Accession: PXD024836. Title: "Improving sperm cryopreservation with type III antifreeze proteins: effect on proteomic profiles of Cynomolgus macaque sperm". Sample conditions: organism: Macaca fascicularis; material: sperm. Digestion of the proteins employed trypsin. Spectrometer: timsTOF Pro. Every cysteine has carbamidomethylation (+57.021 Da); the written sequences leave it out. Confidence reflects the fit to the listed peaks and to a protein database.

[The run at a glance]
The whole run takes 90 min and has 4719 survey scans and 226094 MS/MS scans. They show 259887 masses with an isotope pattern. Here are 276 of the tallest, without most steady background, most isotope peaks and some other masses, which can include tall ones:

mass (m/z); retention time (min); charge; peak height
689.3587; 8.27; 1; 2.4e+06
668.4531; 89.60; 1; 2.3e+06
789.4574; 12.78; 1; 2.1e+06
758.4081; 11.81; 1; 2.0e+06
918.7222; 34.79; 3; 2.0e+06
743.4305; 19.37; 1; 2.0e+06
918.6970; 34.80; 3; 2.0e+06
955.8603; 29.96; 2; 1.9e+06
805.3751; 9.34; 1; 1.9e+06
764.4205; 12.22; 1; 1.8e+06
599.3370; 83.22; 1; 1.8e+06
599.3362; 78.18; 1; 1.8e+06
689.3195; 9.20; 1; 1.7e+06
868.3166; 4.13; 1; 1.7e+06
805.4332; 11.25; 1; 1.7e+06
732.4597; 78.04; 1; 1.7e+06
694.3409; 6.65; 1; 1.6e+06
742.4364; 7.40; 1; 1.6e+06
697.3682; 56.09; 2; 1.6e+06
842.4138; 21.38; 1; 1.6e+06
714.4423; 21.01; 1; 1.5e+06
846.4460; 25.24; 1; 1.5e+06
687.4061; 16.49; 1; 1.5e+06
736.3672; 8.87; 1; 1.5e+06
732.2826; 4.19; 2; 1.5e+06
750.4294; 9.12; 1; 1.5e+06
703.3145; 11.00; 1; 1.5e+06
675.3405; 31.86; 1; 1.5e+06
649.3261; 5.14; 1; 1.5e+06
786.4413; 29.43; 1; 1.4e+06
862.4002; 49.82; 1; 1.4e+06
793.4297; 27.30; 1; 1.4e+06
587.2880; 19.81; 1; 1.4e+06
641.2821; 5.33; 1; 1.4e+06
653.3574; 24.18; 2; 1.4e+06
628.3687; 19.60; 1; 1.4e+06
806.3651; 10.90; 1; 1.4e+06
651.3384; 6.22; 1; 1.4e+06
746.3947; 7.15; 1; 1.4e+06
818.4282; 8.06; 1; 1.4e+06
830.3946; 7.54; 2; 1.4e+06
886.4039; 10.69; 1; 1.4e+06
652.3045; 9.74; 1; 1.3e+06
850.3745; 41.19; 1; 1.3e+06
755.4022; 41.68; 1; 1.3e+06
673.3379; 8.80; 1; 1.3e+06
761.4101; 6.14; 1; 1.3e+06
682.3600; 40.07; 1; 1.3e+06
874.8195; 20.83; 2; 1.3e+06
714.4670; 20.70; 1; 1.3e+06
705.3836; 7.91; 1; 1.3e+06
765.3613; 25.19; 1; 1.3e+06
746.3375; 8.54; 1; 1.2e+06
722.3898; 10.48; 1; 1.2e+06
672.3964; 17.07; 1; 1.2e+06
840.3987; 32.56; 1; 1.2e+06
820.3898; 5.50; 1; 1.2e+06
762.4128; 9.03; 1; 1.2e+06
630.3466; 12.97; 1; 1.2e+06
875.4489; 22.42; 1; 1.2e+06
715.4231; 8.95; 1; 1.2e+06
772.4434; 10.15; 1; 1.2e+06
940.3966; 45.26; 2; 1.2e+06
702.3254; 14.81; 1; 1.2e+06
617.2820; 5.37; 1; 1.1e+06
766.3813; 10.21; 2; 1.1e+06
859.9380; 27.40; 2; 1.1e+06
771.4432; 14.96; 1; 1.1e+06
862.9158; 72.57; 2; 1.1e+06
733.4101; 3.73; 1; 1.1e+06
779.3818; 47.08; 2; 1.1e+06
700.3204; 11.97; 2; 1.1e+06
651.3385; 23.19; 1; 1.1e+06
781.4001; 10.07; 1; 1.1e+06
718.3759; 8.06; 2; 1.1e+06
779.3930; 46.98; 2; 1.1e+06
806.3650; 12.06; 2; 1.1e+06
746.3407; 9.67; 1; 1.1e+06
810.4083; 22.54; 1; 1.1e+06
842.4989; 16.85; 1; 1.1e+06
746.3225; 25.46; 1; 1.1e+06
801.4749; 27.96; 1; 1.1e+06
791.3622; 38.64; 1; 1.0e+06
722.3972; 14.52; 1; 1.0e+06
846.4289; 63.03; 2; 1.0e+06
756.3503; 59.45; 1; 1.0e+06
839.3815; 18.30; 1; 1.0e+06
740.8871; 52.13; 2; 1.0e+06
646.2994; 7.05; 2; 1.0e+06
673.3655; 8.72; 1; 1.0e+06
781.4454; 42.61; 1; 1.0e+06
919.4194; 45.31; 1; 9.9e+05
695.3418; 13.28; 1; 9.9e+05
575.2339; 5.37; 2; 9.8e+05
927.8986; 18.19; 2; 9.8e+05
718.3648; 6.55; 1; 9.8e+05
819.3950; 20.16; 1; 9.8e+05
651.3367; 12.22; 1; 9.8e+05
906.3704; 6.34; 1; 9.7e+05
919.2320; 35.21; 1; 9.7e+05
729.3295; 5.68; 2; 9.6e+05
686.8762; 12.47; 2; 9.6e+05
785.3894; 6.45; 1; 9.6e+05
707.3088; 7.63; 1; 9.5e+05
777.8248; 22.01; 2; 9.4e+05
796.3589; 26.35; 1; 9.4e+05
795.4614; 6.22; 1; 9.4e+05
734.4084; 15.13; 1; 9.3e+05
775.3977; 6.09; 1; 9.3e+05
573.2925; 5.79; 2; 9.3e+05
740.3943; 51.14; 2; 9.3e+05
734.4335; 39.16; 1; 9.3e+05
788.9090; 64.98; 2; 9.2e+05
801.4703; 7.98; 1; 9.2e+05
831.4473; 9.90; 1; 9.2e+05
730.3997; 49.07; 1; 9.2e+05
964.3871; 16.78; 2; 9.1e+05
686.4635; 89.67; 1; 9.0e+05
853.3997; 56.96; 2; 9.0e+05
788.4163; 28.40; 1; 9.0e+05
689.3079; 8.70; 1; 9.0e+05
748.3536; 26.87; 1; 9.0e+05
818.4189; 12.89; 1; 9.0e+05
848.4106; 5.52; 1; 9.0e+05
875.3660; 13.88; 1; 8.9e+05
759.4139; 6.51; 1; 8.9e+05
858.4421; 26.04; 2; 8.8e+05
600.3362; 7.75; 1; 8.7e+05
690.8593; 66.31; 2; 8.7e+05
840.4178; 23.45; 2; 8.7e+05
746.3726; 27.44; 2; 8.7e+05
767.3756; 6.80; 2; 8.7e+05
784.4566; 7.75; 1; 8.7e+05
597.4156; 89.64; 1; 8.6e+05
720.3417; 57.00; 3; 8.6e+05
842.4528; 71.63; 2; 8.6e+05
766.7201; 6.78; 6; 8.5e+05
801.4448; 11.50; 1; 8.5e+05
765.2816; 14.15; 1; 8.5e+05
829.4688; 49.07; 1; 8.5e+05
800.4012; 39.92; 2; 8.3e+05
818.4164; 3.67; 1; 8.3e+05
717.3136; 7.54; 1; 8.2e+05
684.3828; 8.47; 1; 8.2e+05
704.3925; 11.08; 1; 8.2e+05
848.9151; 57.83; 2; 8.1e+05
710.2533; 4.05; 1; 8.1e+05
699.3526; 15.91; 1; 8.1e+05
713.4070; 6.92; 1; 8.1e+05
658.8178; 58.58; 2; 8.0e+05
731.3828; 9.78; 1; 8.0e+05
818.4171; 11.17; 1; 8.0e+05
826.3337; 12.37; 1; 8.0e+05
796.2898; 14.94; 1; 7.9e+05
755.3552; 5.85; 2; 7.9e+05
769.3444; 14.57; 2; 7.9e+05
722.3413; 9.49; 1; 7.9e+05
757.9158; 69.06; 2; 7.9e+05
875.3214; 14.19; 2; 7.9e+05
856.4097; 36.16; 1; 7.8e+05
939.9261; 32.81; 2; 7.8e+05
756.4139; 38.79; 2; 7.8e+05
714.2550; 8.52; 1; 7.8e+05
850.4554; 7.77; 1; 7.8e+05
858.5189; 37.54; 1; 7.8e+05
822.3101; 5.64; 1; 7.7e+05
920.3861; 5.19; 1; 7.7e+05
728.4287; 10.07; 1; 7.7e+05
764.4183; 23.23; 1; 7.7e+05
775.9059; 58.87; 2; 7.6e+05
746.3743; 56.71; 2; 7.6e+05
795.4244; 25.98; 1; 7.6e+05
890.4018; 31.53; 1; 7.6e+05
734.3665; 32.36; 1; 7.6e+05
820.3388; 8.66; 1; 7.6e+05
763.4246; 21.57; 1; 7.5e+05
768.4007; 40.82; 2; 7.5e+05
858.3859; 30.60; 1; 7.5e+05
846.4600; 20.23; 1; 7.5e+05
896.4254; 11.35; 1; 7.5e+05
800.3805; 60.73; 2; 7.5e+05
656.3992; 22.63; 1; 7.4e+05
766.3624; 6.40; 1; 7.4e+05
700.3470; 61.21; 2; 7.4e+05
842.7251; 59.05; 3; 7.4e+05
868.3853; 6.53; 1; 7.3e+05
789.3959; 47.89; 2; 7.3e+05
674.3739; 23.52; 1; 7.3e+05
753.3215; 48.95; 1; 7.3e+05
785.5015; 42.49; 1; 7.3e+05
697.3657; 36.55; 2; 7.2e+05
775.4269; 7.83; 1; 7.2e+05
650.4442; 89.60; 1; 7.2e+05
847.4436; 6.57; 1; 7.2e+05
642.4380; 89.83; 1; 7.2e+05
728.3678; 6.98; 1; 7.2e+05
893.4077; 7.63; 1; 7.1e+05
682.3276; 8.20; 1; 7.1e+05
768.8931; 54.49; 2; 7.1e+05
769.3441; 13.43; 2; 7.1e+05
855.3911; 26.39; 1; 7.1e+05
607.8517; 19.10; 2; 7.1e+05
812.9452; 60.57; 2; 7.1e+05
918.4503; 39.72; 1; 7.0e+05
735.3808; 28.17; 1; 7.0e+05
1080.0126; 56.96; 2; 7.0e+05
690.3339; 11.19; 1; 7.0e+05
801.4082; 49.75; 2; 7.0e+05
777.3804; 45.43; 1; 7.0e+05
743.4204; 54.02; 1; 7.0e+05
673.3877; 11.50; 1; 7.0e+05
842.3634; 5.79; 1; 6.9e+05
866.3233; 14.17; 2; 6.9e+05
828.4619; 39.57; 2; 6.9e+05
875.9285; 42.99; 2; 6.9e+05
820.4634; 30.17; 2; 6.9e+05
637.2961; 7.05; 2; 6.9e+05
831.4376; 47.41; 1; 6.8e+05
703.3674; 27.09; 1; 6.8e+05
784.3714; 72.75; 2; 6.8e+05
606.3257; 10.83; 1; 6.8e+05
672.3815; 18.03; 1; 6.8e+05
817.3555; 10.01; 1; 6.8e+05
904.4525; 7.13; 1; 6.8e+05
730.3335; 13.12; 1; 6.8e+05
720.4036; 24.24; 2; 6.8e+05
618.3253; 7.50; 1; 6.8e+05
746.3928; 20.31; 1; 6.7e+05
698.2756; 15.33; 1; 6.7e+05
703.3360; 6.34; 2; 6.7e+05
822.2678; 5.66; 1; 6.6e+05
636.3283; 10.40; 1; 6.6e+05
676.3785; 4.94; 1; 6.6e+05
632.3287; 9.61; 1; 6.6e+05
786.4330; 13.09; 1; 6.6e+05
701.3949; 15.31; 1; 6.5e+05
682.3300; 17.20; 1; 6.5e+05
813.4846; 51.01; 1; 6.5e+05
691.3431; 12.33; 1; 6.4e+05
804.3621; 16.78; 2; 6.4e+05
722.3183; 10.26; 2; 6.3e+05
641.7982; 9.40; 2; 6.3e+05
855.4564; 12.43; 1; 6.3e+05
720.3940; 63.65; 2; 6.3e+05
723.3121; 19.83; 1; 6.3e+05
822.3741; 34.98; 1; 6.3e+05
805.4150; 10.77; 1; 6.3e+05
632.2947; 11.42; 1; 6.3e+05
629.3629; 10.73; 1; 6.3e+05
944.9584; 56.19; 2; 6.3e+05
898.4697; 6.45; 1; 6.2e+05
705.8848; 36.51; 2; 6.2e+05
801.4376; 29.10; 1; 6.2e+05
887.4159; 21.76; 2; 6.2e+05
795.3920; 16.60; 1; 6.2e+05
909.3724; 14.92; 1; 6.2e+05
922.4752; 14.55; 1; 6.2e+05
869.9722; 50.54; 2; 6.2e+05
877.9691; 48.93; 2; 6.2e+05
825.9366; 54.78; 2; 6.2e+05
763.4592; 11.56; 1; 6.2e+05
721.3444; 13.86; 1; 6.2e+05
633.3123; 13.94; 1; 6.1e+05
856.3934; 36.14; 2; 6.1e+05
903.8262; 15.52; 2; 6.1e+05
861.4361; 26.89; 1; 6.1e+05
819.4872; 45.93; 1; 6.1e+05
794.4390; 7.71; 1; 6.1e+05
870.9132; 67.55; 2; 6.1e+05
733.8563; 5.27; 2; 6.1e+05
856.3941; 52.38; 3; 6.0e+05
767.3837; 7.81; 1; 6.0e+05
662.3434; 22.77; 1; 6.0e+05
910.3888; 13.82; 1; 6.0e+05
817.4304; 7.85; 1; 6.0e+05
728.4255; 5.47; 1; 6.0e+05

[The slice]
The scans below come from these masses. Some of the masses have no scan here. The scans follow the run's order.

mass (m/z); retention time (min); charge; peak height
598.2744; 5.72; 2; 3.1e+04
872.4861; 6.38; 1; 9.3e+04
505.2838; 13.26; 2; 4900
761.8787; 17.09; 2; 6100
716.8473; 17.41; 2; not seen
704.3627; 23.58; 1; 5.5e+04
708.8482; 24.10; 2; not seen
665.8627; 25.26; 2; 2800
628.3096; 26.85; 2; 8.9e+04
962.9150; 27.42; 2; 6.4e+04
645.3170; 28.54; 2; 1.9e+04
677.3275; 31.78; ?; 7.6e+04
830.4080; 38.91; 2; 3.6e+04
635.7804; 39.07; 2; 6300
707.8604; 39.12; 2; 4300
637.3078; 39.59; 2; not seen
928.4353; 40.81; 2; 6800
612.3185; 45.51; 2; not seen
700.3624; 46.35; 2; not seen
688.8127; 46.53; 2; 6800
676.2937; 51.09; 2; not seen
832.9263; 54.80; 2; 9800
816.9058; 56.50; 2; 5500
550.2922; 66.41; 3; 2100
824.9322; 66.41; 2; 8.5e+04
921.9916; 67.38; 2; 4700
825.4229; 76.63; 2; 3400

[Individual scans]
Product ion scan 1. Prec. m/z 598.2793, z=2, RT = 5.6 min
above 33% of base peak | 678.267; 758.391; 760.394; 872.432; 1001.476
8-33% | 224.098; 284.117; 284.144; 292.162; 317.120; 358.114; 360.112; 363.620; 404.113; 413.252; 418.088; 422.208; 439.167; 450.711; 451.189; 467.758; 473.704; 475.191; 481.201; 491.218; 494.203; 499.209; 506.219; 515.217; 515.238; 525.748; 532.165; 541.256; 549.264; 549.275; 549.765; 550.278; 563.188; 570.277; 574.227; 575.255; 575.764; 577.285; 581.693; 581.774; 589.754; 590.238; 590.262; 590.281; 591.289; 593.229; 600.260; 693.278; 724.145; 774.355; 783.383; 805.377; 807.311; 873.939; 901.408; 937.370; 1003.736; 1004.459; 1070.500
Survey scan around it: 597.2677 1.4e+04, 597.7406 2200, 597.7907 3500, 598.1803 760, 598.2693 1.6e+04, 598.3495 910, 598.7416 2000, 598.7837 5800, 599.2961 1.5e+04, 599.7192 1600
Peaks accounted for: {"y(7)": 758.39, "y(8)": 872.43, "y(9)": 1001.48, "b(6)-18": 574.23}
Interpretation: GHENPGSQELK (confidence 50%)

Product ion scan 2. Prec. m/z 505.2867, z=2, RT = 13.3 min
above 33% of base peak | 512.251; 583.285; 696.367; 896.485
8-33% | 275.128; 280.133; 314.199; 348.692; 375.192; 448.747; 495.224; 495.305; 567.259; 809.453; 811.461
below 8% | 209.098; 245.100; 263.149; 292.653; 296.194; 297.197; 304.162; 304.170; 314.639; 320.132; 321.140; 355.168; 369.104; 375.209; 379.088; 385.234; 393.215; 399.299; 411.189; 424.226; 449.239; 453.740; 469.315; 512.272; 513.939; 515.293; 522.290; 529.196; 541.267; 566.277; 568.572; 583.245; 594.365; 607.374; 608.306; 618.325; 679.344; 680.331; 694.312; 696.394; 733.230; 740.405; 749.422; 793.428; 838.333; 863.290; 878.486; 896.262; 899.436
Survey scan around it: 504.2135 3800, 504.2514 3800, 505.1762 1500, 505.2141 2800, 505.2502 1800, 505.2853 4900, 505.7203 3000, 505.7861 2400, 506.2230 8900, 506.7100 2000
Peaks accounted for: {"y(2)": 304.16, "y(3)": 375.19, "y(4)": 512.25, "y(5)": 583.29, "y(6)": 696.37, "y(6)(2+)": 348.69, "y(7)": 809.45, "y(8)": 896.49, "y(8)(2+)": 448.75, "b(3)": 314.20, "y(4)-17": 495.22, "y(6)-17": 679.34, "y(8)-18": 878.49, "b(3)-18": 296.19}
Interpretation: LSLLAHAER (confidence 99%)

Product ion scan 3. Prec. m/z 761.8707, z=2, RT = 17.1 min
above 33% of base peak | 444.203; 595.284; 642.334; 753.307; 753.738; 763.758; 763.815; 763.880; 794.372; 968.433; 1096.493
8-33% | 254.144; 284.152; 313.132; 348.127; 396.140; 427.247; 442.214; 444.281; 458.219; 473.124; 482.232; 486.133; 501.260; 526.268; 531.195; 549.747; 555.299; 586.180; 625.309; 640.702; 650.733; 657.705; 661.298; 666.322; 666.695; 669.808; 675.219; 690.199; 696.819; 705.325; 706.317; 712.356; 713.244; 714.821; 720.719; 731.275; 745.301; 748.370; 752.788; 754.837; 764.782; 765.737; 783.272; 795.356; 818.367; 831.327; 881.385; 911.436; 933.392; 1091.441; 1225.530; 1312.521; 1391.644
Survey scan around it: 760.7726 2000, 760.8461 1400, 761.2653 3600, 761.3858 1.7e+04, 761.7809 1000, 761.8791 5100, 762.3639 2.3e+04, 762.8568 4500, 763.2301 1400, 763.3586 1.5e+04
Peaks accounted for: {"y(4)": 595.28, "y(5)": 666.32, "y(6)": 794.37, "y(7)": 881.39, "y(8)": 968.43, "y(9)": 1096.49, "y(10)": 1225.53, "y(11)(2+)": 669.81, "y(12)(2+)": 705.33, "b(4)": 427.25, "b(5)": 555.30, "b(6)": 642.33, "y(11)-17(2+)": 661.30, "y(12)-18": 1391.64, "y(12)-17(2+)": 696.82, "b(6)-17": 625.31, "b(7)-17": 712.36, "b(9)-17": 911.44, "internal IEQS": 458.22}
Interpretation: LAIEQSSQAYEQR (confidence 99%)

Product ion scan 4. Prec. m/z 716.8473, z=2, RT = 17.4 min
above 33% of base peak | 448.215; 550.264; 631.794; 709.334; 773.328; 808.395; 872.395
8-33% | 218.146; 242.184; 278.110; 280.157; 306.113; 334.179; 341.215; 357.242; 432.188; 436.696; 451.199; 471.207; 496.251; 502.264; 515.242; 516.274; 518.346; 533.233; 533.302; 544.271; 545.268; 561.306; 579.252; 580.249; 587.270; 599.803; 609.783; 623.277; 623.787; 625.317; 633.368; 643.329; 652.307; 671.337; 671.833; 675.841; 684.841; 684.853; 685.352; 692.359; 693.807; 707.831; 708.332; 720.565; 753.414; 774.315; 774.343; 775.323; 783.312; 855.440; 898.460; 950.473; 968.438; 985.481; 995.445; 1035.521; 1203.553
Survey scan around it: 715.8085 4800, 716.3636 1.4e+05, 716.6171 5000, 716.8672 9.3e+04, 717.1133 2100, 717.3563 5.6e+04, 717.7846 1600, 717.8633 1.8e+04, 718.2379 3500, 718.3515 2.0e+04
Peaks accounted for: {"y(3)": 451.20, "y(4)": 579.25, "y(6)": 773.33, "y(7)": 872.40, "y(7)(2+)": 436.70, "y(8)": 985.48, "y(9)(2+)": 550.26, "y(10)(2+)": 631.79, "b(4)": 448.22, "b(5)": 561.31, "y(5)-64": 652.31, "y(6)-64": 709.33, "y(7)-64": 808.40, "y(9)-64": 1035.52, "y(10)-17(2+)": 623.28, "b(5)-17": 544.27, "a(5)": 533.30, "prec-64(2+)": 684.85, "prec-17(2+)": 708.33}
Interpretation: GLYNLVGHQEM[Oxidation]R (confidence 99%)

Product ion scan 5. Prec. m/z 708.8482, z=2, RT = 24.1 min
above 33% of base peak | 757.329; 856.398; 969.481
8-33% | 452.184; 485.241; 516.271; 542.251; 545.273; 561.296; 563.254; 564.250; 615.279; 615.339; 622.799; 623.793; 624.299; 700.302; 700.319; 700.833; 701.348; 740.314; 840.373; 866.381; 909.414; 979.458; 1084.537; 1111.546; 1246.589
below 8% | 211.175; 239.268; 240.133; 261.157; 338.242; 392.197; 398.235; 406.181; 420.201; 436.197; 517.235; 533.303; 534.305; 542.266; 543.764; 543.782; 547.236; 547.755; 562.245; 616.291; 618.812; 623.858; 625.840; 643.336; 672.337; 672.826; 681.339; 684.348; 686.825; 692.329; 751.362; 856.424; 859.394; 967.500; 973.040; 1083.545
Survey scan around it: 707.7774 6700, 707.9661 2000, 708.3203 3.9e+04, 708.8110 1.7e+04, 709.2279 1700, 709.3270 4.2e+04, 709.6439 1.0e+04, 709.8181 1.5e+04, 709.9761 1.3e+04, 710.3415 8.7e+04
Relative to scan 4, this peptide measures about 16.00 Da lighter. Recurring here: scan 4's b(5). Moved by the same mass, divided by the ion's charge: that scan's y(4) to 563.25, y(6) to 757.33, y(7) to 856.40, y(8) to 969.48, y(9)(2+) to 542.27.
Peaks accounted for: {"y(4)": 563.25, "y(5)": 700.32, "y(6)": 757.33, "y(7)": 856.40, "y(8)": 969.48, "y(8)(2+)": 485.24, "y(9)": 1083.55, "y(9)(2+)": 542.27, "y(10)": 1246.59, "y(10)(2+)": 623.79, "b(5)": 561.30, "b(10)": 1111.55, "y(6)-17": 740.31, "y(10)-17(2+)": 615.28, "b(6)-17": 643.34, "b(10)-17(2+)": 547.76, "a(5)": 533.30, "internal GHQE": 452.18, "y(10)(2+) M+1": 624.30}
Interpretation: GLYNLVGHQEMR (confidence 99%)

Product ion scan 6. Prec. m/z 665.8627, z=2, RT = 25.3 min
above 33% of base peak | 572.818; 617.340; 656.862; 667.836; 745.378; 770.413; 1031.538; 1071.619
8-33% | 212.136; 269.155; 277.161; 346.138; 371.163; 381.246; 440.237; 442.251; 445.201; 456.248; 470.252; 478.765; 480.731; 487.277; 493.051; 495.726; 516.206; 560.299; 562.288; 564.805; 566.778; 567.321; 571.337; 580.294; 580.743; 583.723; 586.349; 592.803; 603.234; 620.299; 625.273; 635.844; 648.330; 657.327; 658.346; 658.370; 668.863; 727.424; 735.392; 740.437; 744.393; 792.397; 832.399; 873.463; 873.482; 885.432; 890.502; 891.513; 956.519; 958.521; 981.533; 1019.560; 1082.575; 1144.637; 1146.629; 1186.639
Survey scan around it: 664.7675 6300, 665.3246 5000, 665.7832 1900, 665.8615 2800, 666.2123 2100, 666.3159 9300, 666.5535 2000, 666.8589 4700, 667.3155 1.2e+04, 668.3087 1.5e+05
Peaks accounted for: {"y(5)": 648.33, "y(6)": 745.38, "y(7)": 873.48, "y(9)": 1031.54, "y(10)": 1144.64, "y(10)(2+)": 572.82, "b(6)": 586.35, "b(9)": 956.52, "b(9)(2+)": 478.77, "b(9)-17(2+)": 470.25, "prec-18(2+)": 656.86}
Interpretation: SVLGTKPSWIDK (confidence 98%)

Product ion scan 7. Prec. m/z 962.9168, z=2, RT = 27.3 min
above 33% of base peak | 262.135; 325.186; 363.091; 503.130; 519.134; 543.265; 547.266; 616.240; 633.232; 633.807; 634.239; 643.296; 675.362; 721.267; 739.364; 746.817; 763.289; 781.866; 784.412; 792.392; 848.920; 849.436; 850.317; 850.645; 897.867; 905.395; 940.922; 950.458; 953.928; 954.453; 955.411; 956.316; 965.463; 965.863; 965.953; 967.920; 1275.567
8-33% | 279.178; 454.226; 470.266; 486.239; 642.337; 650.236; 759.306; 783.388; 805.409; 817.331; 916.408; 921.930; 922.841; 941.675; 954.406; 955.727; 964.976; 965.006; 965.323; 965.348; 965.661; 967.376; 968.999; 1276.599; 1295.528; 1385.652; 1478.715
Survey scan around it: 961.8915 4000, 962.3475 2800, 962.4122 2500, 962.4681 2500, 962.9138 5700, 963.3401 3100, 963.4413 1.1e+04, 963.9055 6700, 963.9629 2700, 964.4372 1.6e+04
Peaks accounted for: {"y(2)": 262.14, "y(5)": 547.27, "y(6)": 675.36, "y(8)": 905.40, "y(12)": 1275.57, "y(15)(2+)": 781.87, "b(3)": 363.09, "b(6)": 650.24, "b(7)": 721.27, "b(8)": 850.32, "b(5)-18": 519.13, "prec-18(2+)": 953.93, "prec-17(2+)": 954.41}
Interpretation: SCDSSLAELGDDKLGDDK (confidence 90%)

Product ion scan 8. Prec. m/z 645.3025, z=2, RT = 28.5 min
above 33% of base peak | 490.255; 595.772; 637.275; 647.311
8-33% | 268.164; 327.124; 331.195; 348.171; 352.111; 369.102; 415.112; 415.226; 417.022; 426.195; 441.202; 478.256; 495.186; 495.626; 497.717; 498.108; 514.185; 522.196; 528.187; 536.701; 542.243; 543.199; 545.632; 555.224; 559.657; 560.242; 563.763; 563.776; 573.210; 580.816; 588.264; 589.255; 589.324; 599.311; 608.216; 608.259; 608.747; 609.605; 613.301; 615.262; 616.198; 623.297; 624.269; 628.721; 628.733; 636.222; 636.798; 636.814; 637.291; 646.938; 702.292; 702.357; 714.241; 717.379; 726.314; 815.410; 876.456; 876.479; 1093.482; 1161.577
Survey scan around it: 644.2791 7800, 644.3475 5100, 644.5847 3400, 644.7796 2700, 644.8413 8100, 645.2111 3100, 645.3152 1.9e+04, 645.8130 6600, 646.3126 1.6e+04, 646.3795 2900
Peaks accounted for: {"y(5)": 490.26, "y(6)": 589.32, "y(7)": 717.38, "y(10)": 1093.48, "y(11)(2+)": 595.77, "b(4)": 426.20, "y(4)-18": 415.23, "y(11)-64(2+)": 563.78, "b(5)-18": 555.22, "b(6)-64": 637.29, "prec-17(2+)": 636.80, "internal PND": 327.12}
Interpretation: VPNDM[Oxidation]QVGQTGK (confidence 99%)

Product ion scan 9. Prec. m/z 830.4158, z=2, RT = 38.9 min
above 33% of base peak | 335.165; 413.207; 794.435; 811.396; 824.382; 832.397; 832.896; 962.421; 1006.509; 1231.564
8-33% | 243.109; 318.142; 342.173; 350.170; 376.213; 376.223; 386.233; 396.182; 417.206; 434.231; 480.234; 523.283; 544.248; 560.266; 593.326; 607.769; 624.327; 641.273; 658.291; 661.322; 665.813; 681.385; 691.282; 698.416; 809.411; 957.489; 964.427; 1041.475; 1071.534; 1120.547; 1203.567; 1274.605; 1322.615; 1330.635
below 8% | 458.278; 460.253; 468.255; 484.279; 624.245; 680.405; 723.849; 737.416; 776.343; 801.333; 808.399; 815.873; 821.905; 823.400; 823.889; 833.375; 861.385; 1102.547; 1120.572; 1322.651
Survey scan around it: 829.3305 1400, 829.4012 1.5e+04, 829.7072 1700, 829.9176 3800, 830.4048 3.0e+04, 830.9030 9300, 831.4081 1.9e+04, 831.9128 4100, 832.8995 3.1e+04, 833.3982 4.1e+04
Peaks accounted for: {"y(6)": 661.32, "y(7)": 776.34, "y(8)": 962.42, "y(10)": 1203.57, "y(11)": 1274.61, "b(3)": 386.23, "b(6)": 698.42, "b(6)-18": 680.41, "b(6)-17": 681.39, "b(7)-17(2+)": 434.23, "prec-17(2+)": 821.91}
Interpretation: TIK[Carbamyl]AQIWDTAGQER (confidence 40%)

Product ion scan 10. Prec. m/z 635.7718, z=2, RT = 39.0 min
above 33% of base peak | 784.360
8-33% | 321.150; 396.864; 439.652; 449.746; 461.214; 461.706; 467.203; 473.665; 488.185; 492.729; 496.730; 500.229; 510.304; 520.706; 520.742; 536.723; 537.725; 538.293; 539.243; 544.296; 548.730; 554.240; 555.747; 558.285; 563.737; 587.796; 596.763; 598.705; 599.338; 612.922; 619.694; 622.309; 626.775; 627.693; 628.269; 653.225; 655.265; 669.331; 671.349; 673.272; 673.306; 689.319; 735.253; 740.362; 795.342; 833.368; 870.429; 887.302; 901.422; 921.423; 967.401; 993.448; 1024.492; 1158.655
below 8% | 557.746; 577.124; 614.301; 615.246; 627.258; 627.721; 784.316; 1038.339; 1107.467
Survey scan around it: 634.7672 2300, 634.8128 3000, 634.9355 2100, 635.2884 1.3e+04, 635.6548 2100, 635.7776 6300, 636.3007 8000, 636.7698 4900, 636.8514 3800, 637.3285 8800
Peaks accounted for: {"y(4)": 538.29, "y(5)": 669.33, "y(6)": 784.36, "y(7)": 921.42, "y(7)(2+)": 461.21, "y(8)(2+)": 496.73, "y(9)": 1107.47, "y(9)(2+)": 554.24, "b(9)(2+)": 548.73, "y(2)-17": 321.15, "prec-18(2+)": 626.78, "prec-17(2+)": 627.26}
Interpretation: YDAHDMSIYR (confidence 99%)

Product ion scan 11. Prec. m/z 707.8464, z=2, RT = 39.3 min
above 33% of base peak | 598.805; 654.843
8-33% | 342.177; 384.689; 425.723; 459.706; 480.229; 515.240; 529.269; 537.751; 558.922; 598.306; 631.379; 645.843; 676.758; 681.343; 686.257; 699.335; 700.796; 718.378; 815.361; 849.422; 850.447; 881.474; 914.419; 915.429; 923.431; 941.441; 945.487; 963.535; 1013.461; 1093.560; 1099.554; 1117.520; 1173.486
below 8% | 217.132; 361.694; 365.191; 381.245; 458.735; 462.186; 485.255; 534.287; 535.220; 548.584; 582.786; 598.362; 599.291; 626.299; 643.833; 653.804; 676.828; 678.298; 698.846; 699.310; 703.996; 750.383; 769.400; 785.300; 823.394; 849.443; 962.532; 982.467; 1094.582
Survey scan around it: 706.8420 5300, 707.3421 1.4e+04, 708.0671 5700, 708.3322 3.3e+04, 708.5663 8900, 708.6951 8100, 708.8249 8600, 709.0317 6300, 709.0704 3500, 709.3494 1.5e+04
Peaks accounted for: {"y(8)": 823.39, "b(3)": 365.19, "b(7)": 750.38, "b(8)": 849.44, "b(9)": 962.53, "b(10)": 1093.56, "b(9)-17": 945.49, "prec-18(2+)": 698.85, "prec-17(2+)": 699.34}
Interpretation: NLHNITGVLMTDS (confidence 80%)

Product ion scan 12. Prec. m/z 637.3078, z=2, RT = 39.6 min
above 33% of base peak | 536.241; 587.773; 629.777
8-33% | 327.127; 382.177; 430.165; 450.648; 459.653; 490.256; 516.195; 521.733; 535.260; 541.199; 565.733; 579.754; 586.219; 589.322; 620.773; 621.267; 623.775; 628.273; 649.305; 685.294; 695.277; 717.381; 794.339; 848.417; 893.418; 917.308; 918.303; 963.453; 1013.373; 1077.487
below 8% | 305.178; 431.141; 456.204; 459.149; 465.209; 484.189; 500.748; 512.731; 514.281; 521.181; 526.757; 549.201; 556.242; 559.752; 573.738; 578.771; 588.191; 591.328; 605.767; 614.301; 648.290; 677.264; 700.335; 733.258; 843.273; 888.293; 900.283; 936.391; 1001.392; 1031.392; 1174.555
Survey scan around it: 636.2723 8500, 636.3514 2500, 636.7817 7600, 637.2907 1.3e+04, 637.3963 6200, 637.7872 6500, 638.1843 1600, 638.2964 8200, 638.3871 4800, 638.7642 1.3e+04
Relative to scan 8, the neutral mass is about 15.99 Da lighter. Shared peaks include scan 8's y(5), y(6) and y(7). Moved by the same mass, divided by the ion's charge: scan 8's y(10) to 1077.49, y(11)(2+) to 587.77.
Peaks accounted for: {"y(3)": 305.18, "y(5)": 490.26, "y(6)": 589.32, "y(7)": 717.38, "y(8)": 848.42, "y(9)": 963.45, "y(10)": 1077.49, "y(11)(2+)": 587.77, "b(6)": 685.29, "y(11)-18(2+)": 578.77, "internal PND": 327.13, "internal PNDMQ": 586.22}
Interpretation: VPNDMQVGQTGK (confidence 99%)

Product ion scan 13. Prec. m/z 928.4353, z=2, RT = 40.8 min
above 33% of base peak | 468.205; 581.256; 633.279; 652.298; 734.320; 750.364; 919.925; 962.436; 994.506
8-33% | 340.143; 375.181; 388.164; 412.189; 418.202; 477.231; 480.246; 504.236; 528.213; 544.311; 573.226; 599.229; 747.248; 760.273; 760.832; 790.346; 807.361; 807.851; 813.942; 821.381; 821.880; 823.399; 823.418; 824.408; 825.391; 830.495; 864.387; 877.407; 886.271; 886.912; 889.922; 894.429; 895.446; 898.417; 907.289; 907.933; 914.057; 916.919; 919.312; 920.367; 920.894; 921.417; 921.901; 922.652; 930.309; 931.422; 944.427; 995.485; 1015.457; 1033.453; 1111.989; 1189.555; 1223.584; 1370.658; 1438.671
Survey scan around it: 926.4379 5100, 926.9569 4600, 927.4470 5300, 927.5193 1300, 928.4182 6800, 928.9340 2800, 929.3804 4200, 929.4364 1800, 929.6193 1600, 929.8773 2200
Peaks accounted for: {"y(3)": 418.20, "y(4)": 581.26, "y(5)": 652.30, "y(6)": 823.40, "y(7)": 894.43, "y(10)": 1223.58, "y(11)": 1370.66, "b(5)": 633.28, "b(6)": 734.32, "b(8)": 962.44, "b(12)": 1438.67, "y(7)-17": 877.41, "b(3)-18": 340.14, "b(4)-18": 468.21, "b(8)-18": 944.43, "b(9)-18": 1015.46, "prec-17(2+)": 919.93, "internal FTEV": 477.23, "internal VEQF": 504.24}
Interpretation: EVEQFTEVAK[Carbamyl]AYQDR (confidence 40%)

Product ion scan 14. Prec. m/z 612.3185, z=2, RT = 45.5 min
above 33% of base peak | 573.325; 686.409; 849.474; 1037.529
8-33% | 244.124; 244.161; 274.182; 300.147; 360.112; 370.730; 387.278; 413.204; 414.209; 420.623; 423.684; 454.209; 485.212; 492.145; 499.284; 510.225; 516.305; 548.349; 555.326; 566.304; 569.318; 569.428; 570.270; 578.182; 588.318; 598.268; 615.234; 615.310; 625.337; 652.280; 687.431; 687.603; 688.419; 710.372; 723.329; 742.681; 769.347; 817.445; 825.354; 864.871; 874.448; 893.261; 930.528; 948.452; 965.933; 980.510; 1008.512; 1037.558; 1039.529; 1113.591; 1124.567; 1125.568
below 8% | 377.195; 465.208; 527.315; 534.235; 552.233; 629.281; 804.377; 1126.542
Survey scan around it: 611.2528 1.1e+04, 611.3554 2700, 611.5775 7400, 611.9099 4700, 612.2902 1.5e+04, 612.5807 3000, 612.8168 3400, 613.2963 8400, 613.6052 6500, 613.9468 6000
Peaks accounted for: {"y(2)": 274.18, "y(3)": 387.28, "y(4)": 516.31, "y(5)": 573.33, "y(6)": 686.41, "y(7)": 849.47, "y(8)": 980.51, "y(9)": 1037.56, "y(10)": 1124.57, "b(3)": 244.12, "y(4)-17": 499.28, "y(5)-18": 555.33, "internal GMYL": 465.21, "y(10) M+1": 1125.57}
Interpretation: VSGMYLGELVR (confidence 99%)

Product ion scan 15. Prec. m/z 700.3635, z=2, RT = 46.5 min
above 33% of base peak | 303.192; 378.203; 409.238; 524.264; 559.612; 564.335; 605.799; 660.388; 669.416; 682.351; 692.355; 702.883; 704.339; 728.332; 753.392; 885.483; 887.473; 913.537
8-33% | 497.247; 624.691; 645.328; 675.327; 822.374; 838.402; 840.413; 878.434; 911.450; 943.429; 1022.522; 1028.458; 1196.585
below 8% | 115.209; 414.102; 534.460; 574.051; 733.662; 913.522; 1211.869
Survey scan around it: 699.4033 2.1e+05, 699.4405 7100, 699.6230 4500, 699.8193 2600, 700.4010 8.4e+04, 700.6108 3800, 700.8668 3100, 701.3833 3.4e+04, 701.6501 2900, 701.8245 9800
Peaks accounted for: {"y(8)": 885.48, "y(9)": 1022.52, "b(3)": 378.20, "b(7)": 840.41, "b(8)": 911.45, "b(10)": 1196.59, "b(4)-18": 497.25}
Interpretation: IYTHPEVAWVGK (confidence 75%)

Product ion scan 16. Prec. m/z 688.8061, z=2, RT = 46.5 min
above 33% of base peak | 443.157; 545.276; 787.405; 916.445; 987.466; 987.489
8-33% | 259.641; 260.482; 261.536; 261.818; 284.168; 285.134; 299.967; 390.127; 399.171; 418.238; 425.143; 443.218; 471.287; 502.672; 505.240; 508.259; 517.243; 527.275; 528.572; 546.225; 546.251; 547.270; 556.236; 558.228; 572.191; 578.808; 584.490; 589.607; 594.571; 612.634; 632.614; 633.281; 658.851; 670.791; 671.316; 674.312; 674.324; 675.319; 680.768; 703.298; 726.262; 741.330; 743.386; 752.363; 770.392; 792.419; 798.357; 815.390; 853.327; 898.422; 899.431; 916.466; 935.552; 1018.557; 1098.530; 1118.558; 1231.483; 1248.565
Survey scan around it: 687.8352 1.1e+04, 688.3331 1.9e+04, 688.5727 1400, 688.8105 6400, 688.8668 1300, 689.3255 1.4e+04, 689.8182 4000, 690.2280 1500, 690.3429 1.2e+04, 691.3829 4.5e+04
Peaks accounted for: {"y(2)": 284.17, "y(4)": 545.28, "y(5)": 674.32, "y(6)": 787.41, "y(7)": 916.45, "y(8)": 987.49, "b(3)": 390.13, "b(6)": 703.30, "y(6)-17": 770.39, "y(7)-18": 898.42, "y(7)-17": 899.43, "y(9)-18": 1098.53, "b(4)-18": 443.16, "b(5)-18": 572.19}
Interpretation: EMEAELENFHK (confidence 99%)

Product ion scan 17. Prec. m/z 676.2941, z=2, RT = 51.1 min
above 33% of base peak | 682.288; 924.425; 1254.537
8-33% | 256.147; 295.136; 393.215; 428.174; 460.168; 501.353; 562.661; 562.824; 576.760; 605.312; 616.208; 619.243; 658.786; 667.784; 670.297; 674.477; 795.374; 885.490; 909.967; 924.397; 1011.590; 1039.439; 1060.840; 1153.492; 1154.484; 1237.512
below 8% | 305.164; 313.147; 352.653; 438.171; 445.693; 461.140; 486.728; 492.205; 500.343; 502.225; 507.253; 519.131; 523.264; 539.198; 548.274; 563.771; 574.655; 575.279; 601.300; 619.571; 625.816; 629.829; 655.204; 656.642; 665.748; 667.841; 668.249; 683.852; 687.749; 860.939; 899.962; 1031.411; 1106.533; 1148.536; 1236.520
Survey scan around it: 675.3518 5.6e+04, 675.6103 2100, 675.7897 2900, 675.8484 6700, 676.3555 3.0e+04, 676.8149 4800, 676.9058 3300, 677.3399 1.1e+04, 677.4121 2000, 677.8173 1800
Peaks accounted for: {"y(3)": 393.22, "y(5)": 682.29, "y(6)": 795.37, "y(7)": 924.43, "y(8)": 1039.44, "y(9)": 1153.49, "y(10)": 1254.54, "b(3)": 313.15, "b(4)": 428.17, "b(6)": 670.30, "y(10)-18": 1236.52, "y(10)-17": 1237.51, "b(3)-18": 295.14, "b(5)-18": 539.20, "prec-17(2+)": 667.78}
Interpretation: PTNDEICEAFR (confidence 99%)

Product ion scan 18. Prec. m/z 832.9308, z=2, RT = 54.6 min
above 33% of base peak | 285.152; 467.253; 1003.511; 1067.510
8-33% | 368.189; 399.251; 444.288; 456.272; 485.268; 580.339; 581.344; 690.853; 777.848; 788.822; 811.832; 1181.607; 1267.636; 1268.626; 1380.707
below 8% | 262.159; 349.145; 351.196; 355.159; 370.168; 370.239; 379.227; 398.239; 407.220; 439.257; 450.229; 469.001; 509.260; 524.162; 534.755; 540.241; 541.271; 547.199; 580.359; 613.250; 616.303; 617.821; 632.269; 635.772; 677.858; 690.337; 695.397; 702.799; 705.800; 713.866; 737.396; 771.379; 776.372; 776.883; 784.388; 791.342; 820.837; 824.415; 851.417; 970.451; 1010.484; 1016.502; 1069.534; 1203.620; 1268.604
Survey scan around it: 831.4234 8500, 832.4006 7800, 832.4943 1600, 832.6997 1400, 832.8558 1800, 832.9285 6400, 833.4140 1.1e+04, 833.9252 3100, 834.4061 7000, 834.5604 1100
Peaks accounted for: {"y(4)": 444.29, "y(8)": 970.45, "y(9)": 1067.51, "y(11)": 1267.64, "y(12)": 1380.71, "y(12)(2+)": 690.85, "b(3)": 285.15, "b(4)": 398.24, "b(5)": 485.27, "b(7)": 695.40, "y(3)-17": 370.24, "y(9)-64": 1003.51, "y(11)-64": 1203.62, "b(5)-18": 467.25, "b(6)-18": 580.34, "prec-17(2+)": 824.42}
Interpretation: NAVISLPSM[Oxidation]YEGLVR (confidence 90%)

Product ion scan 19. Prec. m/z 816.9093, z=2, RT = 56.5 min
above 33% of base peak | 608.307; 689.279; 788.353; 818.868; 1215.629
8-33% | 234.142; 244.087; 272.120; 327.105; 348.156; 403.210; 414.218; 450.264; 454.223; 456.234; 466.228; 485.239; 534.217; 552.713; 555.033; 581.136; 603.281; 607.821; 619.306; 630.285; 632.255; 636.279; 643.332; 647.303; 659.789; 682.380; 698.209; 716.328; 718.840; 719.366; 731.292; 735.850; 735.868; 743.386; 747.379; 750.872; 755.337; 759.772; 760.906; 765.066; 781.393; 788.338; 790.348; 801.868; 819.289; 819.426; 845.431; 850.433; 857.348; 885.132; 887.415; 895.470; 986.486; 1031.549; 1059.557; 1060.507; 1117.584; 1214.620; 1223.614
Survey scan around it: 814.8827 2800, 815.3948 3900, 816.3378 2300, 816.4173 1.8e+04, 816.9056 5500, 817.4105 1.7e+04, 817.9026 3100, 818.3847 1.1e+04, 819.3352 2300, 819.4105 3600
Peaks accounted for: {"y(3)": 403.21, "y(9)": 1117.58, "y(10)": 1214.62, "y(10)(2+)": 607.82, "y(11)(2+)": 643.33, "y(13)(2+)": 743.39, "b(3)": 348.16, "b(6)": 603.28, "y(10) M+1": 1215.63}
Interpretation: FAEAPSCLIIQMPR (confidence 90%)

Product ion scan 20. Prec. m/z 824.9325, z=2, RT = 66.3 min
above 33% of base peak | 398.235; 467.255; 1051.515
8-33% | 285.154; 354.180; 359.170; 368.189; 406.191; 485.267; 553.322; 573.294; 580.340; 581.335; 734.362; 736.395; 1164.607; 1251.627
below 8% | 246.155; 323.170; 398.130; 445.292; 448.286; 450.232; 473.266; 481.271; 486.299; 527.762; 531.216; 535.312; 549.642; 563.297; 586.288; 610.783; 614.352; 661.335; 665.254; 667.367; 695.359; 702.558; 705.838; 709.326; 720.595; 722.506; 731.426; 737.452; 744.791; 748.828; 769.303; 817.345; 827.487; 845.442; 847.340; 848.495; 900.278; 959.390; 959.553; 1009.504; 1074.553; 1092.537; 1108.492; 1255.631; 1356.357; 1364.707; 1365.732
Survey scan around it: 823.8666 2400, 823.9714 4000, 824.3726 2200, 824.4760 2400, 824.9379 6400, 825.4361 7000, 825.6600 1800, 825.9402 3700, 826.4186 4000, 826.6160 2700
Relative to scan 18, this peptide measures about 16.00 Da lighter. The peaks in common include that scan's b(3), b(4) and b(5). Shifted by that mass: that scan's y(9) to 1051.52, y(11) to 1251.63, y(12) to 1364.71.
Peaks accounted for: {"y(6)": 736.40, "y(9)": 1051.52, "y(10)": 1164.61, "y(11)": 1251.63, "y(12)": 1364.71, "b(3)": 285.15, "b(4)": 398.24, "b(5)": 485.27, "b(5)-18": 467.26, "b(6)-18": 580.34, "internal PSMYEG": 665.25}
Interpretation: NAVISLPSMYEGLVR (confidence 90%)

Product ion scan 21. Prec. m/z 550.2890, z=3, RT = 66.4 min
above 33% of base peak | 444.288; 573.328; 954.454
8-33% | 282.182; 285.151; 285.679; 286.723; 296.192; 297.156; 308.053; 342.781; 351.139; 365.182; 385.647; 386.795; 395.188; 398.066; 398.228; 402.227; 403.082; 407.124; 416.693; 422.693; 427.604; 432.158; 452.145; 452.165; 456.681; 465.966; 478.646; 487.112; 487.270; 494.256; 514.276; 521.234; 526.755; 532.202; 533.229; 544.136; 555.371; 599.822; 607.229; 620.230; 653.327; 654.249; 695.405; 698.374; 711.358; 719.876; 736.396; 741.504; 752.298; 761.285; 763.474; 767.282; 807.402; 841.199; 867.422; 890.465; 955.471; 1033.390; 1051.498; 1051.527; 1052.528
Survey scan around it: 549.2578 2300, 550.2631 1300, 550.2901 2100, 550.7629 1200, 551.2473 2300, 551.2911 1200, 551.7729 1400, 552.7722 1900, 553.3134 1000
The same neutral mass as scan 20, in a different charge state and at about the same time. Shared peaks include that scan's b(3), b(4), y(6) and y(9).
Peaks accounted for: {"y(4)": 444.29, "y(5)": 573.33, "y(6)": 736.40, "y(7)": 867.42, "y(8)": 954.45, "y(9)": 1051.53, "b(3)": 285.15, "b(4)": 398.23, "b(7)": 695.41}
Interpretation: NAVISLPSMYEGLVR (confidence 99%)

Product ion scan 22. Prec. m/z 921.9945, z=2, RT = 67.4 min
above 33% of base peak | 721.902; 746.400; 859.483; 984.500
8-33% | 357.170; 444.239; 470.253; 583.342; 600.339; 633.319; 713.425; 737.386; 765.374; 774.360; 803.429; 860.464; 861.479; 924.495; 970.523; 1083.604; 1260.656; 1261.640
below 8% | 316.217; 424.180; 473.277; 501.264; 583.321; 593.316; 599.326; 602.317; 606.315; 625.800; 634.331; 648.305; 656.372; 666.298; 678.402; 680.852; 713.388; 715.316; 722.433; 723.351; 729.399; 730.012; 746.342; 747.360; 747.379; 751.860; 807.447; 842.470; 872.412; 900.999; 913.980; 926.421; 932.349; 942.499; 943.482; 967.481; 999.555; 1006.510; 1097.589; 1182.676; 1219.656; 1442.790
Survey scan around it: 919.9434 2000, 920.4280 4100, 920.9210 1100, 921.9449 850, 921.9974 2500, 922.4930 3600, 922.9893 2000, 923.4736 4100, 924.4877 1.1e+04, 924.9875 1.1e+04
Peaks accounted for: {"y(6)": 774.36, "y(7)(2+)": 444.24, "y(8)": 984.50, "y(9)": 1097.59, "y(10)": 1260.66, "b(3)": 357.17, "b(4)": 470.25, "b(5)": 583.34, "b(6)": 746.40, "b(7)": 859.48, "y(8)-17": 967.48, "b(7)-17": 842.47}
Interpretation: LDQLIYIPLPDEK[Carbamyl]SR (confidence 40%)

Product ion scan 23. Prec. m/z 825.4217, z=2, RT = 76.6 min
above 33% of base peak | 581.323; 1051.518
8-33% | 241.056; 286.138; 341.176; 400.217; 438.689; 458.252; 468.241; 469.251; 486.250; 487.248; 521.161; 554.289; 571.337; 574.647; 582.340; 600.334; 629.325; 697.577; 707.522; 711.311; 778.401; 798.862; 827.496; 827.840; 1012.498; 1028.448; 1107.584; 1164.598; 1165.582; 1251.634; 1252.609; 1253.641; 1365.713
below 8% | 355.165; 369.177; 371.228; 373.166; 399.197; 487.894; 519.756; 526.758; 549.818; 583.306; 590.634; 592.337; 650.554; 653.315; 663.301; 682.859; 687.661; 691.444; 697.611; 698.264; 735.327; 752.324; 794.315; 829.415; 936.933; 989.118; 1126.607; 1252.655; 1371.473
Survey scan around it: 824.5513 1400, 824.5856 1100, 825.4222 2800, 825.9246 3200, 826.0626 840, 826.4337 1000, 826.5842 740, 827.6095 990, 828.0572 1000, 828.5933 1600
Compared with scan 20, this peptide measures about 0.98 Da heavier. The peaks in common include that scan's y(9), y(10) and y(11). Shifted by that mass: that scan's b(3) to 286.14, b(5) to 486.25.
Peaks accounted for: {"y(9)": 1051.52, "y(10)": 1164.60, "y(11)": 1251.63, "y(12)(2+)": 682.86, "b(3)": 286.14, "b(5)": 486.25, "b(5)-18": 468.24, "b(6)-18": 581.32, "internal AVIS": 371.23}
Interpretation: N[Deamidated]AVISLPSMYEGLVR (confidence 85%)

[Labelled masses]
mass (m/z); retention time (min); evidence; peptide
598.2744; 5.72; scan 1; GHENPGSQELK (only a guess)
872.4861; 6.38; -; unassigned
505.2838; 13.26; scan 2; LSLLAHAER
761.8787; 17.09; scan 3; LAIEQSSQAYEQR
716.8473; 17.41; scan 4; GLYNLVGHQEM[Oxidation]R
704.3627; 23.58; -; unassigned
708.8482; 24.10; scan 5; GLYNLVGHQEMR
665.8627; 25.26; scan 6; SVLGTKPSWIDK
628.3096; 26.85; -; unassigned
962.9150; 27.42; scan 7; SCDSSLAELGDDKLGDDK
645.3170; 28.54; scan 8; VPNDM[Oxidation]QVGQTGK
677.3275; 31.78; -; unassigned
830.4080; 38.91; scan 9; TIK[Carbamyl]AQIWDTAGQER (only a guess)
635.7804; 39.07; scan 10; YDAHDMSIYR
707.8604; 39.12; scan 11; NLHNITGVLMTDS (uncertain)
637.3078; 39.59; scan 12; VPNDMQVGQTGK
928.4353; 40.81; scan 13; EVEQFTEVAK[Carbamyl]AYQDR (only a guess)
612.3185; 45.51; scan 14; VSGMYLGELVR
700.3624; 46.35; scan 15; IYTHPEVAWVGK (uncertain)
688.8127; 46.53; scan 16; EMEAELENFHK
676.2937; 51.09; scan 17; PTNDEICEAFR
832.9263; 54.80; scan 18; NAVISLPSM[Oxidation]YEGLVR
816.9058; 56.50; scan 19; FAEAPSCLIIQMPR
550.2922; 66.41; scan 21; NAVISLPSMYEGLVR
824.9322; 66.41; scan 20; NAVISLPSMYEGLVR
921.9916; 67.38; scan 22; LDQLIYIPLPDEK[Carbamyl]SR (only a guess)
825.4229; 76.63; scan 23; N[Deamidated]AVISLPSMYEGLVR